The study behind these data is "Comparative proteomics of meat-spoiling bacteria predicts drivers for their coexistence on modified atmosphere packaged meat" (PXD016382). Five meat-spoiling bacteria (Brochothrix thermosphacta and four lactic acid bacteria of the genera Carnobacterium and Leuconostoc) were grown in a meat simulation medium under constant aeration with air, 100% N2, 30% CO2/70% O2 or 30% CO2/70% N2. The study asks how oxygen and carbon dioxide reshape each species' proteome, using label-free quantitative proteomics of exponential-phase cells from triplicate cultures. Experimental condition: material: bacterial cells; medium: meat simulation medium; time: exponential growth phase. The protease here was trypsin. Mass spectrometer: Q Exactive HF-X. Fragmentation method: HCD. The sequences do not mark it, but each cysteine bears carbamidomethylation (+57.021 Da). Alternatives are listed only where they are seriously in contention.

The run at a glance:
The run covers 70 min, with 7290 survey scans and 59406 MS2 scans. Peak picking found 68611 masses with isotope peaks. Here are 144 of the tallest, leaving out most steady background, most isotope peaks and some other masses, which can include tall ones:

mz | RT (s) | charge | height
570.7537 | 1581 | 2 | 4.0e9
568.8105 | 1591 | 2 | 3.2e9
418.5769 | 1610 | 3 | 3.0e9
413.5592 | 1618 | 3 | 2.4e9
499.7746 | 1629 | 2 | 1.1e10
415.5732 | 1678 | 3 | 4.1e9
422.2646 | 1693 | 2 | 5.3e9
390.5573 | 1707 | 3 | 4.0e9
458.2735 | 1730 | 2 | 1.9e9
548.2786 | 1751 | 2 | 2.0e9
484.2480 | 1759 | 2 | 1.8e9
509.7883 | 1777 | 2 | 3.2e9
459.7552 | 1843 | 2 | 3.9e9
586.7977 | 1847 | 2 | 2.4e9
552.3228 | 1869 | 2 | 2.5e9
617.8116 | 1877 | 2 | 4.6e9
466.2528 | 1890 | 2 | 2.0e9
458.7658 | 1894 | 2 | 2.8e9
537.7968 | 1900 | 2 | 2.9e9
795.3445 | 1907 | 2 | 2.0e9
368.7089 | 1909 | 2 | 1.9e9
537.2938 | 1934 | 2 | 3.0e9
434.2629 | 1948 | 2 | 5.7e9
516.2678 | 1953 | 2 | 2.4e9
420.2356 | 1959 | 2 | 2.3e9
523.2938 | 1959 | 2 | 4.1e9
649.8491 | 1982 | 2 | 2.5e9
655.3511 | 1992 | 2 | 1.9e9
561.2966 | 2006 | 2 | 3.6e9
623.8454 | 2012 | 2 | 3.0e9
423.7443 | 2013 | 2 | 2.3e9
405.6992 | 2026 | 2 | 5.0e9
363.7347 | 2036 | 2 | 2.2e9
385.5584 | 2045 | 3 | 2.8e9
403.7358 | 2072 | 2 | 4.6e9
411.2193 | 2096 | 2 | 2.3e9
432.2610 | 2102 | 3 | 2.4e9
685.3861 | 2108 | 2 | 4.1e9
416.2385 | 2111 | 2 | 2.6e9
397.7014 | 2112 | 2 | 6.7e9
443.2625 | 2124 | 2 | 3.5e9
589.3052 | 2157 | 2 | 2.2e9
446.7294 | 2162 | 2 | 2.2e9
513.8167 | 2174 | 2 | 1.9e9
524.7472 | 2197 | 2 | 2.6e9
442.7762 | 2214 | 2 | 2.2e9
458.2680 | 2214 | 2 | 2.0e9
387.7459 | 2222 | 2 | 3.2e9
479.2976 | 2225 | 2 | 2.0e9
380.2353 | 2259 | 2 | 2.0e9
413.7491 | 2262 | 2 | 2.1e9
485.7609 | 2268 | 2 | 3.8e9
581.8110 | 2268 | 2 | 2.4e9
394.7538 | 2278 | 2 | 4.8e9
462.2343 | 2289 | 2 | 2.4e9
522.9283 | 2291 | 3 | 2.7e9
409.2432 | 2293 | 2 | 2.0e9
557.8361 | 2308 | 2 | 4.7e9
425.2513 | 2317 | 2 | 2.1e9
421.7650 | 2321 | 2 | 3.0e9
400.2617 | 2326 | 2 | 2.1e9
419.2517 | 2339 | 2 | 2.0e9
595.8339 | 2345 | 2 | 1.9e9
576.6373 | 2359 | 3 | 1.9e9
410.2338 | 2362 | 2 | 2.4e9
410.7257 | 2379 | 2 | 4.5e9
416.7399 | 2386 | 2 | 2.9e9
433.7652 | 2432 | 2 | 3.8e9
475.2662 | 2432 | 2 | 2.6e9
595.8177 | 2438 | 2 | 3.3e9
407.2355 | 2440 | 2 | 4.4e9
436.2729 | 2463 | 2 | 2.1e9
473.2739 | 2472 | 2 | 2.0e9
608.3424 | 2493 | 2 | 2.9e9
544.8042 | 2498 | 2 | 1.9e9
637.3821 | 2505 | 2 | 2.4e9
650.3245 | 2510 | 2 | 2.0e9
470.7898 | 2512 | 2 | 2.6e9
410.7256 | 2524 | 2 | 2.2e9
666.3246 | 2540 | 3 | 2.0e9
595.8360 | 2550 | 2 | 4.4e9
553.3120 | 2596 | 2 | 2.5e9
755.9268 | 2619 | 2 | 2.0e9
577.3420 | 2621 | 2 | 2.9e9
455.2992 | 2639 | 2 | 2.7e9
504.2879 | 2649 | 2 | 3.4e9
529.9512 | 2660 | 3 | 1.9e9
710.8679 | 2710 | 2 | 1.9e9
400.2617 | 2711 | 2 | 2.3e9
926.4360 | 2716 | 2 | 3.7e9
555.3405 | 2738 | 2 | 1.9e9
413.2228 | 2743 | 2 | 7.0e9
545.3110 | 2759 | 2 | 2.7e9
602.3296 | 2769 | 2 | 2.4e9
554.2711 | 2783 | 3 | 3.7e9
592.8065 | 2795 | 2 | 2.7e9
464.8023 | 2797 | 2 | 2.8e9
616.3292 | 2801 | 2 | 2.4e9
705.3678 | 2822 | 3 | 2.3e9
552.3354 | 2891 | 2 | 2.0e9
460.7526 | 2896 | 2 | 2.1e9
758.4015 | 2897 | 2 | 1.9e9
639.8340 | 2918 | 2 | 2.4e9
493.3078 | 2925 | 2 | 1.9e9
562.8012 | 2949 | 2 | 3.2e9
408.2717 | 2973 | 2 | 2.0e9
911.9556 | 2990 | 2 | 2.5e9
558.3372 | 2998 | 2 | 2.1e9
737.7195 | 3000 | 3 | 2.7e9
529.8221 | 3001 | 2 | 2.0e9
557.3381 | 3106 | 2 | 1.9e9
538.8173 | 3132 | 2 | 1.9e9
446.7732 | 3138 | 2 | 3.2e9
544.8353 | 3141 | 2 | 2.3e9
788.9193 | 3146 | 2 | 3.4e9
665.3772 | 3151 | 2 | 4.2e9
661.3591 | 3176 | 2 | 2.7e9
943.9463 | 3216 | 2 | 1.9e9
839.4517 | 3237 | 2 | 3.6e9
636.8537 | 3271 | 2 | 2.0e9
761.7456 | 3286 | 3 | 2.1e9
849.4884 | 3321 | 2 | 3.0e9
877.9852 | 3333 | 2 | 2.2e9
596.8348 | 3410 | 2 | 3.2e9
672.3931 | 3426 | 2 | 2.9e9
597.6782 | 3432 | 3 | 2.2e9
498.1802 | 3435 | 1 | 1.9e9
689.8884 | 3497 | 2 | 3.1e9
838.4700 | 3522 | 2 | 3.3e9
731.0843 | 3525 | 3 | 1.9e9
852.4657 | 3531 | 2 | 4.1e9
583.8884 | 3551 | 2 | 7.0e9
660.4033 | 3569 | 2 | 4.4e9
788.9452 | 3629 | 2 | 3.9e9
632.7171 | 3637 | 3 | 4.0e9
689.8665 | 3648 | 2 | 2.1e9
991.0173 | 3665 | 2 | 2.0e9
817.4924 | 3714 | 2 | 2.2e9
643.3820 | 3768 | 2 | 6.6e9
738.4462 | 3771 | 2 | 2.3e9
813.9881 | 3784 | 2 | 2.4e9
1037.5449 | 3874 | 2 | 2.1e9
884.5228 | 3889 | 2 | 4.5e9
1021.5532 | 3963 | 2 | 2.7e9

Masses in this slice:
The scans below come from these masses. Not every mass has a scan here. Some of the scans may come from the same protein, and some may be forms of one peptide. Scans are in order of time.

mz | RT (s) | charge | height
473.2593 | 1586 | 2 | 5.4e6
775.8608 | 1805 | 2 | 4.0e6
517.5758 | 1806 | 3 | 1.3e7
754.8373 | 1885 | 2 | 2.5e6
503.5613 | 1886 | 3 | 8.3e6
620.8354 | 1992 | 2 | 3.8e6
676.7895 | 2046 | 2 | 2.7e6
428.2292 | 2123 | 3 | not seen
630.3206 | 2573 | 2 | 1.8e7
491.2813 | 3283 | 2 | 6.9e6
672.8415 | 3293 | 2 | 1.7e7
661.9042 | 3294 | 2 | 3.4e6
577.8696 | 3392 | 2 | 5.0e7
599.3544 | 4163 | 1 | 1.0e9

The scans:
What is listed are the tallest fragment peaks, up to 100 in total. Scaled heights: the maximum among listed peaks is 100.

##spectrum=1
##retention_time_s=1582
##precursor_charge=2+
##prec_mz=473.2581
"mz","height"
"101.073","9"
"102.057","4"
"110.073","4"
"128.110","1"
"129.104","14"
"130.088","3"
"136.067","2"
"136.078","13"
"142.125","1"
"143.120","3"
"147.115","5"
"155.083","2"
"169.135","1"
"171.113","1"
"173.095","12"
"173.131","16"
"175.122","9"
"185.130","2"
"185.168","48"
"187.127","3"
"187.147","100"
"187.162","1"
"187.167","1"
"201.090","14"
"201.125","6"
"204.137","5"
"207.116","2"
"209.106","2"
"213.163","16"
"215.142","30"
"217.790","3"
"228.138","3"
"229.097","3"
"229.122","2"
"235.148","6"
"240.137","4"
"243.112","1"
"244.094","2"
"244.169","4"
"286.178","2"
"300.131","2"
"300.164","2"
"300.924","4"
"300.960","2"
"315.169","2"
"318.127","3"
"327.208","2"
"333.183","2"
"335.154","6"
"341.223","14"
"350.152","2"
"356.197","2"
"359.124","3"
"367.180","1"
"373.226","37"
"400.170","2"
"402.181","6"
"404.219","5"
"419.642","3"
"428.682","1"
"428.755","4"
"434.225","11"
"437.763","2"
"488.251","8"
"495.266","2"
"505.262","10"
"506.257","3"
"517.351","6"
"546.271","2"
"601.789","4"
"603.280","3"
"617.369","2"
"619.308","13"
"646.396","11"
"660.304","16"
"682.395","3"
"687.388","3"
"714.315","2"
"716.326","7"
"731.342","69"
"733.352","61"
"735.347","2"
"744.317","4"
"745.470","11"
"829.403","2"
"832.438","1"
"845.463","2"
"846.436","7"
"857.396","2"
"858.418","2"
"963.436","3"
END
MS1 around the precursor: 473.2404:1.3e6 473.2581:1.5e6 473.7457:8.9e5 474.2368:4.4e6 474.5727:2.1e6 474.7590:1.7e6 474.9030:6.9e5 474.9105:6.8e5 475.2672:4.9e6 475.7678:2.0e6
Ranked matches: {"VINNAVCR": 0.99}
From: N-acetylmuramoyl-L-alanine amidase (CNY62_01425, A0A1D2L711)
Fragment annotation:
- y1 +R, 175.122
- y2 +C, 335.154
- y3 +V, 434.225
- y4 +A, 505.262
- y5 +N, 619.308
- y6 +N, 733.352
- y6(2+), 367.180
- y7 +I, 846.436
- b2 +VI, 213.163
- b3 +N, 327.208
- y2-NH3, 318.127
- y6-NH3, 716.326
- b5-NH3, 495.266
- a2, 185.168

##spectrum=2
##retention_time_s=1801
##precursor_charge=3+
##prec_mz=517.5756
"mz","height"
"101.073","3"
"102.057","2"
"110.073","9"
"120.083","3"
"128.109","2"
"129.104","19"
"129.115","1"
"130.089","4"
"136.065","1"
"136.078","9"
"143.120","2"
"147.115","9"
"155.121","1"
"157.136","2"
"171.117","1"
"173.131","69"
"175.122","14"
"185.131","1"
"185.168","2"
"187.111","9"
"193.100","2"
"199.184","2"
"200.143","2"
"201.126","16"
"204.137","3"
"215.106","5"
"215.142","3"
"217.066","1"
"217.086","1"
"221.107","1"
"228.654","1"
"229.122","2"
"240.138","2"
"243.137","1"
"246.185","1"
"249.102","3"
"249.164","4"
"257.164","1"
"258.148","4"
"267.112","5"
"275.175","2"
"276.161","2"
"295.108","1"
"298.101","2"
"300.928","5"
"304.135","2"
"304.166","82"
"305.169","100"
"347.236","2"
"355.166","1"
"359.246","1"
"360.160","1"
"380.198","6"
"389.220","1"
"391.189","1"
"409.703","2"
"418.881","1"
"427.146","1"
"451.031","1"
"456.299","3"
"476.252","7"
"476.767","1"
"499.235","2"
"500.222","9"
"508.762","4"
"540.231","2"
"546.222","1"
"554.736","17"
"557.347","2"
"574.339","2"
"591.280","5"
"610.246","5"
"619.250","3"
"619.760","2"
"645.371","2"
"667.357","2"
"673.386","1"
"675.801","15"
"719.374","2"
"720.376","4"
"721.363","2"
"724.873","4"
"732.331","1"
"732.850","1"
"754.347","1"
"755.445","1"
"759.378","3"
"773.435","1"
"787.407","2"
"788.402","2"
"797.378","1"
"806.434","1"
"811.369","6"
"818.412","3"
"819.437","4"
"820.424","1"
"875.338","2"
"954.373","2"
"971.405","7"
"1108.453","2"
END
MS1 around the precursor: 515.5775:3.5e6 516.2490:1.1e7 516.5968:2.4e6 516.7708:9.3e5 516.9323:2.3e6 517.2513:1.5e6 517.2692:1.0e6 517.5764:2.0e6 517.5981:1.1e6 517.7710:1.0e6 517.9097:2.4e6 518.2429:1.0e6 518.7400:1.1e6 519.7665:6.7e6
Ranked matches: {"SLIEHCGYDSNQK": 0.99}
From: N-acetylmuramoyl-L-alanine amidase (CNY62_01425, A0A1D2L711)
Fragment annotation:
- y1 +K, 147.115
- y2 +Q, 275.175
- y3 +N, 389.220
- y4 +S, 476.252
- y5 +D, 591.280
- y6 +Y, 754.347
- y7 +G, 811.369
- y8 +C, 971.405
- y9 +H, 1108.453
- y9(2+), 554.736
- y11(2+) +IE, 675.801
- b2 +SL, 201.126
- b7, 797.378
- y1-H2O, 129.104
- y1-NH3, 130.089
- y2-H2O, 257.164
- y2-NH3, 258.148
- y8-NH3, 954.373
- y9-NH3(2+), 546.222
- y10-H2O(2+), 610.246
- a2, 173.131
- internal IEH, 380.198
- internal EHC, 427.146
- internal IEHC, 540.231
- Imm-Q, 101.073
- Imm-E, 102.057
- Imm-H, 110.073
- Imm-Y, 136.078

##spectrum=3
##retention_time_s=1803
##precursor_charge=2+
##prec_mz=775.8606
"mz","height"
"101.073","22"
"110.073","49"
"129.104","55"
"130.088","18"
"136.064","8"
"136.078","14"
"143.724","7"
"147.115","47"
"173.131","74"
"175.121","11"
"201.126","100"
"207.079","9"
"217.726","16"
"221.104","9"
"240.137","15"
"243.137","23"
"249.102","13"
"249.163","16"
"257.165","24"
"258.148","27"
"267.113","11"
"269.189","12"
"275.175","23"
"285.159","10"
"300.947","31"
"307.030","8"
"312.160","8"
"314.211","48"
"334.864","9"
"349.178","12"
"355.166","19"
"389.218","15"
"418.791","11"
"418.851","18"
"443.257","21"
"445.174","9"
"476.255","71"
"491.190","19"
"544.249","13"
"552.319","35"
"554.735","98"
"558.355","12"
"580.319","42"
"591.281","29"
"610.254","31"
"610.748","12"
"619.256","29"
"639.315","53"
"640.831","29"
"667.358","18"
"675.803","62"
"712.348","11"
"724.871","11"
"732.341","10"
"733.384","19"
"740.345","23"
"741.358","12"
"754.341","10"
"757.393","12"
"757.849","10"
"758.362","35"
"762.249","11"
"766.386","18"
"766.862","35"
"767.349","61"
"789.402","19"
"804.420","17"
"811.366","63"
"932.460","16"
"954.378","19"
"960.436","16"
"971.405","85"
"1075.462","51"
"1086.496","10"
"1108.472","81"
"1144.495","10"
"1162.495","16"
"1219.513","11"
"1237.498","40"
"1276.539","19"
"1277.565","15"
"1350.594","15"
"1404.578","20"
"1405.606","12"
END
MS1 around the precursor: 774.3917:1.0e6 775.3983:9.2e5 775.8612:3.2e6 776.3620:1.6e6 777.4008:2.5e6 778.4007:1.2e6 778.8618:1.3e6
Same neutral mass as scan 2, at another charge and at about the same time. Shared peaks include that scan's y4, y5, y6, y7, y8, y9, y9(2+) and y11(2+).
Ranked matches: {"SLIEHCGYDSNQK": 0.99}
From: N-acetylmuramoyl-L-alanine amidase (CNY62_01425, A0A1D2L711)
Fragment annotation:
- y1 +K, 147.115
- y2 +Q, 275.175
- y3 +N, 389.218
- y4 +S, 476.255
- y5 +D, 591.281
- y6 +Y, 754.341
- y7 +G, 811.366
- y8 +C, 971.405
- y9 +H, 1108.472
- y9(2+), 554.735
- y10 +E, 1237.498
- y10(2+), 619.256
- y11 +I, 1350.594
- y11(2+), 675.803
- y12(2+) +L, 732.341
- b2 +SL, 201.126
- b3 +I, 314.211
- b4 +E, 443.257
- b5 +H, 580.319
- b6 +C, 740.345
- b8 +GY, 960.436
- b9 +D, 1075.462
- b10 +S, 1162.495
- b11 +N, 1276.539
- y1-H2O, 129.104
- y1-NH3, 130.088
- y2-H2O, 257.165
- y2-NH3, 258.148
- y8-NH3, 954.378
- y10-H2O(2+), 610.254
- y10-NH3(2+), 610.748
- b10-H2O, 1144.495
- a2, 173.131
- a5, 552.319
- a6, 712.348
- precursor-H2O(2+), 766.862
- precursor-NH3(2+), 767.349
- internal IE, 243.137
- internal EH-H2O, 249.102
- internal EH, 267.113
- internal DSNQ, 445.174
- Imm-Q, 101.073
- Imm-H, 110.073
- Imm-Y, 136.078

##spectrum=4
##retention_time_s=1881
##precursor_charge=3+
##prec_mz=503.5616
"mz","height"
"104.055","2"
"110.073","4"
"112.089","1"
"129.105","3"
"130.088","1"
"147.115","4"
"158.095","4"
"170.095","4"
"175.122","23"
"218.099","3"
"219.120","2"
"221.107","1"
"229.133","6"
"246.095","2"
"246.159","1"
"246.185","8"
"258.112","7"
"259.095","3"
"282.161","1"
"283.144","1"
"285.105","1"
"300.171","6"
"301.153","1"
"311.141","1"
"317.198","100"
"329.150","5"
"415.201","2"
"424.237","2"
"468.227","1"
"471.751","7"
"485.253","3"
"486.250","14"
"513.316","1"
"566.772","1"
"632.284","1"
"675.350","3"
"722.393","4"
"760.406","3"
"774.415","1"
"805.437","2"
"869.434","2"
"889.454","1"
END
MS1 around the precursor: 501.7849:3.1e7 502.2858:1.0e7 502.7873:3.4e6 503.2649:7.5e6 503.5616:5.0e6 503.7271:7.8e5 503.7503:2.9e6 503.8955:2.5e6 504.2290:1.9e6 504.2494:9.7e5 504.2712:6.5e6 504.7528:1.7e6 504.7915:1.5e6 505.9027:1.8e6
Ranked matches: {"NMMNEDVGDEAKR": 0.98}
From: Alpha/beta hydrolase (CNY62_08615, A0A1D2LXF3)
Fragment annotation:
- y1 +R, 175.122
- y6, 675.350
- y7 +V, 774.415
- y8 +D, 889.454
- y10(2+) +NE, 566.772
- y11(2+) +M, 632.284
- b2 +NM, 246.095
- y1-NH3, 158.095
- y5-NH3(2+), 301.153
- a2, 218.099
- Imm-M, 104.055
- Imm-R-NH3, 112.089

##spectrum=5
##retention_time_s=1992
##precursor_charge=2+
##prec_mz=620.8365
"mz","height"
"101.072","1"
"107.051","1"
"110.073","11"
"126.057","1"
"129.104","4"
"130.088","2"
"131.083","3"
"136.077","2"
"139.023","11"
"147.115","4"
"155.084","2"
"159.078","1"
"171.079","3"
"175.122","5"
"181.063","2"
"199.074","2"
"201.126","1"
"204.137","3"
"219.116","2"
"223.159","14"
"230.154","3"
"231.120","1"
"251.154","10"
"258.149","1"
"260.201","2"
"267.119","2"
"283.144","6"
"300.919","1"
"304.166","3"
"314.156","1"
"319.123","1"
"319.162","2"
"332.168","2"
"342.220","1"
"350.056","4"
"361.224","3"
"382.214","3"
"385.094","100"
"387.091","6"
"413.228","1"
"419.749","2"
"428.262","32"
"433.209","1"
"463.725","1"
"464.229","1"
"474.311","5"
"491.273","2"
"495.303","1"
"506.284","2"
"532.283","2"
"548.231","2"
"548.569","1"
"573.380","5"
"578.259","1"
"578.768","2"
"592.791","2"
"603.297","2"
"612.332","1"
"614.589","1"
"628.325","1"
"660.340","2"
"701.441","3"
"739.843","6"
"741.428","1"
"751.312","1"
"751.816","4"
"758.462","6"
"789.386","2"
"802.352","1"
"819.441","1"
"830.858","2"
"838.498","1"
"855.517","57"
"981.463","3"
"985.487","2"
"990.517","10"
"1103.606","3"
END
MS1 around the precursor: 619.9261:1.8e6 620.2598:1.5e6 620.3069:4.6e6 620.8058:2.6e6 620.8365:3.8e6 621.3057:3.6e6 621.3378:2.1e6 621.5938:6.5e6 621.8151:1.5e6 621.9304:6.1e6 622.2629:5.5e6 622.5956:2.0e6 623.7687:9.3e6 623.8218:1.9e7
Ranked matches: unidentified

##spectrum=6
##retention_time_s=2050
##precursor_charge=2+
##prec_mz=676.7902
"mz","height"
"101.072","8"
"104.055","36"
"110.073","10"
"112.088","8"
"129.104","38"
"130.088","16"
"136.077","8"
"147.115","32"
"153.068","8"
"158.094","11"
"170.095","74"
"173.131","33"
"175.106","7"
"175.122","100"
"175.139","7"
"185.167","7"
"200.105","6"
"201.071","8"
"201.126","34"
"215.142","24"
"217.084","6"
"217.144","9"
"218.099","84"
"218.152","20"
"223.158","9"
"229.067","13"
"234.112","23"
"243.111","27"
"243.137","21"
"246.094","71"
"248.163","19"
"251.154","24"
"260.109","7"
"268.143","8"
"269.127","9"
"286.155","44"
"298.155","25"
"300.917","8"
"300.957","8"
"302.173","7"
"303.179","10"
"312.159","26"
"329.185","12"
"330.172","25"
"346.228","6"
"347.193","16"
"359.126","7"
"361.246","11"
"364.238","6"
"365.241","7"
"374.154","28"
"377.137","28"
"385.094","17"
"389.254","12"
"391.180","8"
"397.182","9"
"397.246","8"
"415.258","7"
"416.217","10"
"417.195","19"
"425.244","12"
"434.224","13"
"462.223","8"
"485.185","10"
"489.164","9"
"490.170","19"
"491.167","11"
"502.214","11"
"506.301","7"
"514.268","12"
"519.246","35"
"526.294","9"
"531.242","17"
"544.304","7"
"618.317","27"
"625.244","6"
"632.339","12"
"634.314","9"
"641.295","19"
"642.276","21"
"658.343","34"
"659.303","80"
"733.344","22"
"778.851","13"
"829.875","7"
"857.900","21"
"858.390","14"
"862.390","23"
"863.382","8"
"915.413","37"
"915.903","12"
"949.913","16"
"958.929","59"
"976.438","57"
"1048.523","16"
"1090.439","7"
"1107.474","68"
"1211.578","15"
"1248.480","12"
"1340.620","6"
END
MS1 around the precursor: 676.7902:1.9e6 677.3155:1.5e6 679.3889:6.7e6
Against scan 4, the neutral mass is about 156.10 Da lighter. Shared peaks include scan 4's b2. Moved by the same mass: scan 4's y6 to 519.246 (y5 here), y7 to 618.317 (y6 here), y8 to 733.344 (y7 here).
Ranked matches: {"NMMNEDVGDEAK": 0.90}
From: Alpha/beta hydrolase (CNY62_08615, A0A1D2LXF3)
Fragment annotation:
- y1 +K, 147.115
- y2 +A, 218.152
- y3 +E, 347.193
- y4 +D, 462.223
- y5 +G, 519.246
- y6 +V, 618.317
- y7 +D, 733.344
- y8 +E, 862.390
- y9 +N, 976.438
- y10 +M, 1107.474
- b2 +NM, 246.094
- b3 +M, 377.137
- y1-H2O, 129.104
- y1-NH3, 130.088
- y2-NH3, 201.126
- y3-H2O, 329.185
- y3-NH3, 330.172
- y5-NH3, 502.214
- y10-NH3, 1090.439
- b2-NH3, 229.067
- b3-H2O, 359.126
- a2, 218.099
- Imm-M, 104.055

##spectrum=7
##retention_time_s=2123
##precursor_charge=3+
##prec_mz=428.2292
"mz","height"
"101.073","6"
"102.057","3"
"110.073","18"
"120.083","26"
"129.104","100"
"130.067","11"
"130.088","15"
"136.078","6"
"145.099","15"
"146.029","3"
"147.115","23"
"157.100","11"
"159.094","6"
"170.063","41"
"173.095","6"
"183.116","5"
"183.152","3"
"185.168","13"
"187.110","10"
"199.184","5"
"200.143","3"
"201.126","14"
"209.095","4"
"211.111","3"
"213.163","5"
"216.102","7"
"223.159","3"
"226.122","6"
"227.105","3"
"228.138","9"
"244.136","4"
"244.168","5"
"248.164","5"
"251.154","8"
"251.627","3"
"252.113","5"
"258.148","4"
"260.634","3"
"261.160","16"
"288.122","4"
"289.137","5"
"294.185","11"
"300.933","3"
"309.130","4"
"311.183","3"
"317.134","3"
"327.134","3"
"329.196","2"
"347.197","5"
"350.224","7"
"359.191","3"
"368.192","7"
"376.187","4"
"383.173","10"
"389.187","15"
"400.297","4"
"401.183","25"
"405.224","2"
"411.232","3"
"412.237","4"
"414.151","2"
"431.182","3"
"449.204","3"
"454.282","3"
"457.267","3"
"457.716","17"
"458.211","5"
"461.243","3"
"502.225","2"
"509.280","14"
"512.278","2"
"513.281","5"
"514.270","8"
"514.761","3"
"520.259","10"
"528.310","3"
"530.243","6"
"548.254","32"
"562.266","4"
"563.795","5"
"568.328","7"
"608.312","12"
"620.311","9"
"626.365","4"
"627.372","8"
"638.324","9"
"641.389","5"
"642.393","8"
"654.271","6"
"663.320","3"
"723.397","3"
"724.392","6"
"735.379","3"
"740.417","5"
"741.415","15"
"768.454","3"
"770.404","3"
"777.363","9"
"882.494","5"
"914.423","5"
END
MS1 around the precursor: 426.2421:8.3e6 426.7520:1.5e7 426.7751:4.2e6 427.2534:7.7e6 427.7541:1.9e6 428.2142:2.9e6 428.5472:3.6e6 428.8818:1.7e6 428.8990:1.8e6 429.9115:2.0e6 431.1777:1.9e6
Ranked matches: {"GVVLHNTWDNK": 0.99}
From: N-acetylmuramoyl-L-alanine amidase (CNY62_01425, A0A1D2L711)
Fragment annotation:
- y1 +K, 147.115
- y2 +N, 261.160
- y3 +D, 376.187
- y4 +W, 562.266
- y5 +T, 663.320
- y6 +N, 777.363
- y6(2+), 389.187
- y7 +H, 914.423
- y7(2+), 457.716
- y9(2+) +VL, 563.795
- b2 +GV, 157.100
- y1-NH3, 130.088
- y2-NH3, 244.136
- y7-NH3(2+), 449.204
- a2, 129.104
- internal VLH, 350.224
- Imm-H, 110.073
- Imm-W, 159.094

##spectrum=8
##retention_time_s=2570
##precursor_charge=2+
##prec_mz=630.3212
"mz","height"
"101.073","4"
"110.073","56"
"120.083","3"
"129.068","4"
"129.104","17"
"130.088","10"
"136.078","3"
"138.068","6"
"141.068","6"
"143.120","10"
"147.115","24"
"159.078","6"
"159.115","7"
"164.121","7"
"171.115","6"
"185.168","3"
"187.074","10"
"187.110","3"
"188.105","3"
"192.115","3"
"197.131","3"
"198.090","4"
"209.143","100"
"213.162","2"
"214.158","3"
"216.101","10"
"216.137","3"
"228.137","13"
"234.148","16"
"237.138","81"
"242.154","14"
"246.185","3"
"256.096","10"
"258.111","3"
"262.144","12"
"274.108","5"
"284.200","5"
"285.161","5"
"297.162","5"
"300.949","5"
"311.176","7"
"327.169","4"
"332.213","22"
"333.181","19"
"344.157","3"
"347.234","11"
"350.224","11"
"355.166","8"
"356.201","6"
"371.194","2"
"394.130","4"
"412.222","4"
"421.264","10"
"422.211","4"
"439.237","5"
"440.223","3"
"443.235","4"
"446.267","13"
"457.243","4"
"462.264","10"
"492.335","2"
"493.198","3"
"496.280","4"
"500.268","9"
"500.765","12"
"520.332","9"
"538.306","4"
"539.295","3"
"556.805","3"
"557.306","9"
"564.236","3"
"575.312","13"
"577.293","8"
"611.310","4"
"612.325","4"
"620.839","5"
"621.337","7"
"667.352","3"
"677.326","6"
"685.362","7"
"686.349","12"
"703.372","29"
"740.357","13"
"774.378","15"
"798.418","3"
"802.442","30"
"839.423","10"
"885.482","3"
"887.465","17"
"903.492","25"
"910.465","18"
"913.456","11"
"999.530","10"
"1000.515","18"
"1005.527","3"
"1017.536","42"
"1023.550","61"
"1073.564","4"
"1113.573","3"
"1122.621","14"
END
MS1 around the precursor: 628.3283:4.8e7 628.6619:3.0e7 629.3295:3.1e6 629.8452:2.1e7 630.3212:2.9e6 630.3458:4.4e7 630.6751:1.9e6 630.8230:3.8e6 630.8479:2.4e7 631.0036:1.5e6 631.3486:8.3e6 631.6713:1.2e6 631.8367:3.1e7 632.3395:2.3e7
Ranked matches: {"GESVIYDSYVK": 0.90}
From: N-acetylmuramoyl-L-alanine amidase (CNY62_01425, A0A1D2L711)
Fragment annotation:
- y1 +K, 147.115
- y2 +V, 246.185
- y4 +SY, 496.280
- y5 +D, 611.310
- y6 +Y, 774.378
- y7 +I, 887.465
- y9 +SV, 1073.564
- b2 +GE, 187.074
- b3 +S, 274.108
- y1-H2O, 129.104
- y1-NH3, 130.088
- b3-H2O, 256.096
- b4-H2O, 355.166
- a2, 159.078
- Imm-Y, 136.078
Further peaks fit a co-eluting peptide: HVLAVYDDLSK [z=2] - y2 234.148, b2 237.138, y3 347.234, b3 350.224, b4 421.264, y4 462.264, b5 520.332, y5 577.293, y6 740.357, y7 839.423, y8 910.465, b8 913.456, y9 1023.550, b10 1113.573, y10 1122.621

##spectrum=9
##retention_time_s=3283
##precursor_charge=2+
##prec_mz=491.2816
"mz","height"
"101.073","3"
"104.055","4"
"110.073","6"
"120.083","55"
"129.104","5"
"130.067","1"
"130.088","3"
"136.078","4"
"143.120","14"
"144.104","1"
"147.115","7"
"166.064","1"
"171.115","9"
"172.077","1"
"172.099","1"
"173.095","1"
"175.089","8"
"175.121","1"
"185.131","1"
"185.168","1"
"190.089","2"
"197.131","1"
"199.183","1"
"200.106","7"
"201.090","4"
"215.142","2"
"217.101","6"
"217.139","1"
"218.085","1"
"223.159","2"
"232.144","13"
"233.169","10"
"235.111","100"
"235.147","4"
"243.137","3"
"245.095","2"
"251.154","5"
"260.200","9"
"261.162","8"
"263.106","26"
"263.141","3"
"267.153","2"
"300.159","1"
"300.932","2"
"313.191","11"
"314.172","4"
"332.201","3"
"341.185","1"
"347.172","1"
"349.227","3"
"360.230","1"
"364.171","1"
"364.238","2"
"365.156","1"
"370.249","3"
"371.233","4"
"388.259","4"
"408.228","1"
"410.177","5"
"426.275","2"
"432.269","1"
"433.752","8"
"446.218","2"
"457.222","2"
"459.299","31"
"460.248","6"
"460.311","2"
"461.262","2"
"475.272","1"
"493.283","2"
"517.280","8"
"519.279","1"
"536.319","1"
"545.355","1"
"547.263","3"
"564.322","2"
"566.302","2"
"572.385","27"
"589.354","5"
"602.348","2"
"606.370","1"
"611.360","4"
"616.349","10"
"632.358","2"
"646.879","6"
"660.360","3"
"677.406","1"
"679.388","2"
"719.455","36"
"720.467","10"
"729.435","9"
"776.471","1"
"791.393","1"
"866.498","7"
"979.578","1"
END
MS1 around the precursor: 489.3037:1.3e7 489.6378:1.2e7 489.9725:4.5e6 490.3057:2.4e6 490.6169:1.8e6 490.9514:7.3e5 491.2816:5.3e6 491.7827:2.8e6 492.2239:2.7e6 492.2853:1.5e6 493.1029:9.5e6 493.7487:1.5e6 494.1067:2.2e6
Ranked matches: {"DFFIAQIK": 0.99}
From: N-acetylmuramoyl-L-alanine amidase (CNY62_01425, A0A1D2L711)
Fragment annotation:
- y1 +K, 147.115
- y2 +I, 260.200
- y3 +Q, 388.259
- y4 +A, 459.299
- y5 +I, 572.385
- y6 +F, 719.455
- y6(2+), 360.230
- b2 +DF, 263.106
- b3 +F, 410.177
- y1-H2O, 129.104
- y1-NH3, 130.088
- y3-H2O, 370.249
- y3-NH3, 371.233
- b2-H2O, 245.095
- a2, 235.111
- internal IA, 185.131
- internal AQ, 200.106
- internal FI-CO, 233.169
- internal FI, 261.162
- internal IAQ, 313.191
- internal FIA, 332.201
- internal IAQI, 426.275
- Imm-Q, 101.073
- Imm-F, 120.083

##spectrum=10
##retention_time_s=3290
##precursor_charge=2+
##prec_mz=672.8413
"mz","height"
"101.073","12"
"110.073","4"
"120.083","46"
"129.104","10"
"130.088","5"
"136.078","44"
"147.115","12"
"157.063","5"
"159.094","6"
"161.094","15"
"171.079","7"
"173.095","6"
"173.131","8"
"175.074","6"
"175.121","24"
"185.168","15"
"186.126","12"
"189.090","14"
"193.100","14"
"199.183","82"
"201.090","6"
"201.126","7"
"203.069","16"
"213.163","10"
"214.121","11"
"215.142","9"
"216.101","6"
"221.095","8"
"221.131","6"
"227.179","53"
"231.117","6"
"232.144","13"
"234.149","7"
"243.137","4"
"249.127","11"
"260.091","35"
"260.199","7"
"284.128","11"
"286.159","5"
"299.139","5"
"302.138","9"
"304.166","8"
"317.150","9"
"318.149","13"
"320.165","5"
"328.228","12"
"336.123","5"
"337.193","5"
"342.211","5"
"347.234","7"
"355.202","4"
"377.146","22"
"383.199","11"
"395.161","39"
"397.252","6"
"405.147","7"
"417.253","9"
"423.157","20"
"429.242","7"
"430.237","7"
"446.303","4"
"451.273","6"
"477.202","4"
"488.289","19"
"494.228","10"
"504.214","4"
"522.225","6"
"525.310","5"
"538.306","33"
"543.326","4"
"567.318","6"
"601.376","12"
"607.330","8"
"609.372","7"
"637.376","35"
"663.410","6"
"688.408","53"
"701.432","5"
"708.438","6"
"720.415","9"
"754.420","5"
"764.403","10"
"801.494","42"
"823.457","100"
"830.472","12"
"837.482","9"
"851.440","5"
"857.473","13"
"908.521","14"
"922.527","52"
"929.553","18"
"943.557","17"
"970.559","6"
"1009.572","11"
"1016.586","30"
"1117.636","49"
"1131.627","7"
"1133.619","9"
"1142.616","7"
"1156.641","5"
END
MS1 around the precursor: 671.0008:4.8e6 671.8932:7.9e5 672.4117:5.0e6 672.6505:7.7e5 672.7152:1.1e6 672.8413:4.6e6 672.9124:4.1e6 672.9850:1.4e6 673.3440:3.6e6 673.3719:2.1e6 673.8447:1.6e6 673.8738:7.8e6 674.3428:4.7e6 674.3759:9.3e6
Ranked matches: {"SDGYVWVSYIR": 0.99}
From: N-acetylmuramoyl-L-alanine amidase (CNY62_01425, A0A1D2L711)
Fragment annotation:
- y1 +R, 175.121
- y3 +YI, 451.273
- y4 +S, 538.306
- y5 +V, 637.376
- y6 +W, 823.457
- y7 +V, 922.527
- y9 +GY, 1142.616
- b2 +SD, 203.069
- b3 +G, 260.091
- b4 +Y, 423.157
- b5 +V, 522.225
- b4-H2O, 405.147
- b5-H2O, 504.214
- a2, 175.074
- a4, 395.161
- a5, 494.228
- internal GYV, 320.165
- internal DGY, 336.123
- Imm-Y, 136.078
- Imm-W, 159.094

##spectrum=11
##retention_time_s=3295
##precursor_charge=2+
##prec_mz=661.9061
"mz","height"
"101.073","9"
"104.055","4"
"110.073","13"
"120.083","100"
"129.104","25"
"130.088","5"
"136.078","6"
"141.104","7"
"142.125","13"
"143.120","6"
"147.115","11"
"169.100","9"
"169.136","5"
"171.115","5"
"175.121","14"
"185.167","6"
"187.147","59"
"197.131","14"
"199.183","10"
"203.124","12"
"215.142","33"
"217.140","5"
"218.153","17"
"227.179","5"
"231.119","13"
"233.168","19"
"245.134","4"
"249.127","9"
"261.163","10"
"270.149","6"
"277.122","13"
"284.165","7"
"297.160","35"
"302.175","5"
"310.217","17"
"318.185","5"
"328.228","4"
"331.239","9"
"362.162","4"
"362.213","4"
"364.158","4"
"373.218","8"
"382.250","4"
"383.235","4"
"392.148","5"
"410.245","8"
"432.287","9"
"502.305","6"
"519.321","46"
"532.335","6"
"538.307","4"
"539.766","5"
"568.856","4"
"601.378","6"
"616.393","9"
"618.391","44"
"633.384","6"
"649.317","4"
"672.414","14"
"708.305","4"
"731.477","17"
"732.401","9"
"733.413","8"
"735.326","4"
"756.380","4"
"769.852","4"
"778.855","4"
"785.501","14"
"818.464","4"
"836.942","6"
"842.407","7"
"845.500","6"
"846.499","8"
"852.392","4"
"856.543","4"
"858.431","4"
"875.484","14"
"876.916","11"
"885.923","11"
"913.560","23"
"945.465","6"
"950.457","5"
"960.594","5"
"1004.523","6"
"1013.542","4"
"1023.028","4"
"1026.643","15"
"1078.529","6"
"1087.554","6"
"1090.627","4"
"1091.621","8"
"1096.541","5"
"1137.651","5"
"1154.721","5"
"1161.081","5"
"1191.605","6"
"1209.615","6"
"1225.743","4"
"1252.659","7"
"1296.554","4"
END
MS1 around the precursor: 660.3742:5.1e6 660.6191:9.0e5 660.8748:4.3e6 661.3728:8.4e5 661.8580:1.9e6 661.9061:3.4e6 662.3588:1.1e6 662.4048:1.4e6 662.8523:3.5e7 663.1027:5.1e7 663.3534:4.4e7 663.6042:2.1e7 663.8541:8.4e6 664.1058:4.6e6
Ranked matches: {"PAQIQLAVLVDR": 0.99}
From: Bifunctional protein PyrR (pyrR, A0A1D2KVV7)
Fragment annotation:
- y1 +R, 175.121
- y4 +LVD, 502.305
- y5 +V, 601.378
- y6 +A, 672.414
- y7 +L, 785.501
- y8 +Q, 913.560
- y9 +I, 1026.643
- y11 +AQ, 1225.743
- b2 +PA, 169.100
- b3 +Q, 297.160
- b4 +I, 410.245
- b5 +Q, 538.307
- y10-H2O(2+), 568.856
- b6-H2O, 633.384
- a2, 141.104
- a4, 382.250
- Imm-Q, 101.073

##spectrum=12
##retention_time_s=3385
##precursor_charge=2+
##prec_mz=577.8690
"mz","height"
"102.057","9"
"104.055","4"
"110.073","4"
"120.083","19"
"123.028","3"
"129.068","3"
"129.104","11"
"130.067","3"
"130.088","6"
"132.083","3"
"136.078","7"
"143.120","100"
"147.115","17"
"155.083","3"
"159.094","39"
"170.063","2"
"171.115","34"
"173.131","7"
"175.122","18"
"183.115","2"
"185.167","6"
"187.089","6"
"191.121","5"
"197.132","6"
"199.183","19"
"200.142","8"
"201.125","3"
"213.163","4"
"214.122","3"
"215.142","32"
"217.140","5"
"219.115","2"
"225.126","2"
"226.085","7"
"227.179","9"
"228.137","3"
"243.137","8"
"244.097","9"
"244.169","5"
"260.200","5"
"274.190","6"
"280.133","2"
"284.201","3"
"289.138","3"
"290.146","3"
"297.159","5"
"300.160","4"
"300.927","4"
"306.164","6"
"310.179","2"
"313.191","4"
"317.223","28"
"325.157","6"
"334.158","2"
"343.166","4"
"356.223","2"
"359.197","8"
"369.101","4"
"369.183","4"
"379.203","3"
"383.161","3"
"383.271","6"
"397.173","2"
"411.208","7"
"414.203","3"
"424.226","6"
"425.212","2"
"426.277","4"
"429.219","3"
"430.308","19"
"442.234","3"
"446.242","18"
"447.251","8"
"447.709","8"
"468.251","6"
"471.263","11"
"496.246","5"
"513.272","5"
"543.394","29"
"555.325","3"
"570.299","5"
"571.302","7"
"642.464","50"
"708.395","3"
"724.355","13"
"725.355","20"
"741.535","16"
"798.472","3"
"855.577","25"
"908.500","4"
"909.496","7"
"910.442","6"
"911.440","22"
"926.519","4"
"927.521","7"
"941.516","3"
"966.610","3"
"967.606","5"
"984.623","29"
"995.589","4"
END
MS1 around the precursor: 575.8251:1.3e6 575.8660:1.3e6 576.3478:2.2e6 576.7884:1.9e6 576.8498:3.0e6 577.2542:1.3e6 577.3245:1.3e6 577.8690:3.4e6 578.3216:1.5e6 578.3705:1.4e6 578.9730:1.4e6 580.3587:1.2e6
Ranked matches: {"GIENVVLIGIK": 0.99}
From: Bifunctional protein PyrR (pyrR, A0A1D2KVV7)
Fragment annotation:
- y1 +K, 147.115
- y2 +I, 260.200
- y3 +G, 317.223
- y4 +I, 430.308
- y5 +L, 543.394
- y6 +V, 642.464
- y7 +V, 741.535
- y8 +N, 855.577
- y9 +E, 984.623
- b2 +GI, 171.115
- b3 +E, 300.160
- b4 +N, 414.203
- b5 +V, 513.272
- y1-H2O, 129.104
- y1-NH3, 130.088
- y9-H2O, 966.610
- b4-NH3, 397.173
- b5-NH3, 496.246
- a2, 143.120
- internal VL-CO, 185.167
- internal LI-CO, 199.183
- internal VL, 213.163
- internal NV, 214.122
- internal EN-H2O, 226.085
- internal LI, 227.179
- internal EN, 244.097
- internal LIG, 284.201
- internal NVV, 313.191
- internal ENV-H2O, 325.157
- internal ENV, 343.166
- internal VLIG, 383.271
- internal NVVL, 426.277
- internal ENVV, 442.234
- Imm-E, 102.057
Further peaks fit a co-eluting peptide: EIWFMGVDR [z=2] - y1 175.122, b2 243.137, b3 429.219, y4 446.242, y6 724.355, y7 910.442

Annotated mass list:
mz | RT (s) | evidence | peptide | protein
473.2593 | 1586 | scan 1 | VINNAVCR | N-acetylmuramoyl-L-alanine amidase (A0A1D2L711)
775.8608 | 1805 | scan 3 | SLIEHCGYDSNQK | N-acetylmuramoyl-L-alanine amidase (A0A1D2L711)
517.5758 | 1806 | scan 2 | SLIEHCGYDSNQK | N-acetylmuramoyl-L-alanine amidase (A0A1D2L711)
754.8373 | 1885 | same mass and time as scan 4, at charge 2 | NMMNEDVGDEAKR | Alpha/beta hydrolase (A0A1D2LXF3)
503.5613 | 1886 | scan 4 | NMMNEDVGDEAKR | Alpha/beta hydrolase (A0A1D2LXF3)
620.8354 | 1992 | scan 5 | not assigned | -
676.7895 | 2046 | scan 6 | NMMNEDVGDEAK | Alpha/beta hydrolase (A0A1D2LXF3)
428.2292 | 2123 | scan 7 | GVVLHNTWDNK | N-acetylmuramoyl-L-alanine amidase (A0A1D2L711)
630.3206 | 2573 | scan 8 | GESVIYDSYVK | N-acetylmuramoyl-L-alanine amidase (A0A1D2L711)
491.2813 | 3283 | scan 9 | DFFIAQIK | N-acetylmuramoyl-L-alanine amidase (A0A1D2L711)
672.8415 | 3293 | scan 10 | SDGYVWVSYIR | N-acetylmuramoyl-L-alanine amidase (A0A1D2L711)
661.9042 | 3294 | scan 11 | PAQIQLAVLVDR | pyrR
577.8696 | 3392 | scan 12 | GIENVVLIGIK | pyrR
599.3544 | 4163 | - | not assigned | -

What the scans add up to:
- Scans 1, 2, 3, 7, 8, 9 and 10: 6 peptides of N-acetylmuramoyl-L-alanine amidase (CNY62_01425, A0A1D2L711). These scans cover residues 3-10, 22-32, 143-155, 166-173 and 226-247 of its 270 residues.
- Scans 4 and 6: 2 peptides of Alpha/beta hydrolase (CNY62_08615, A0A1D2LXF3). These scans cover residues 228-240 of its 322 residues.
- Scans 11 and 12: 2 peptides of Bifunctional protein PyrR (pyrR, A0A1D2KVV7). These scans cover residues 30-40 and 128-139 of its 184 residues.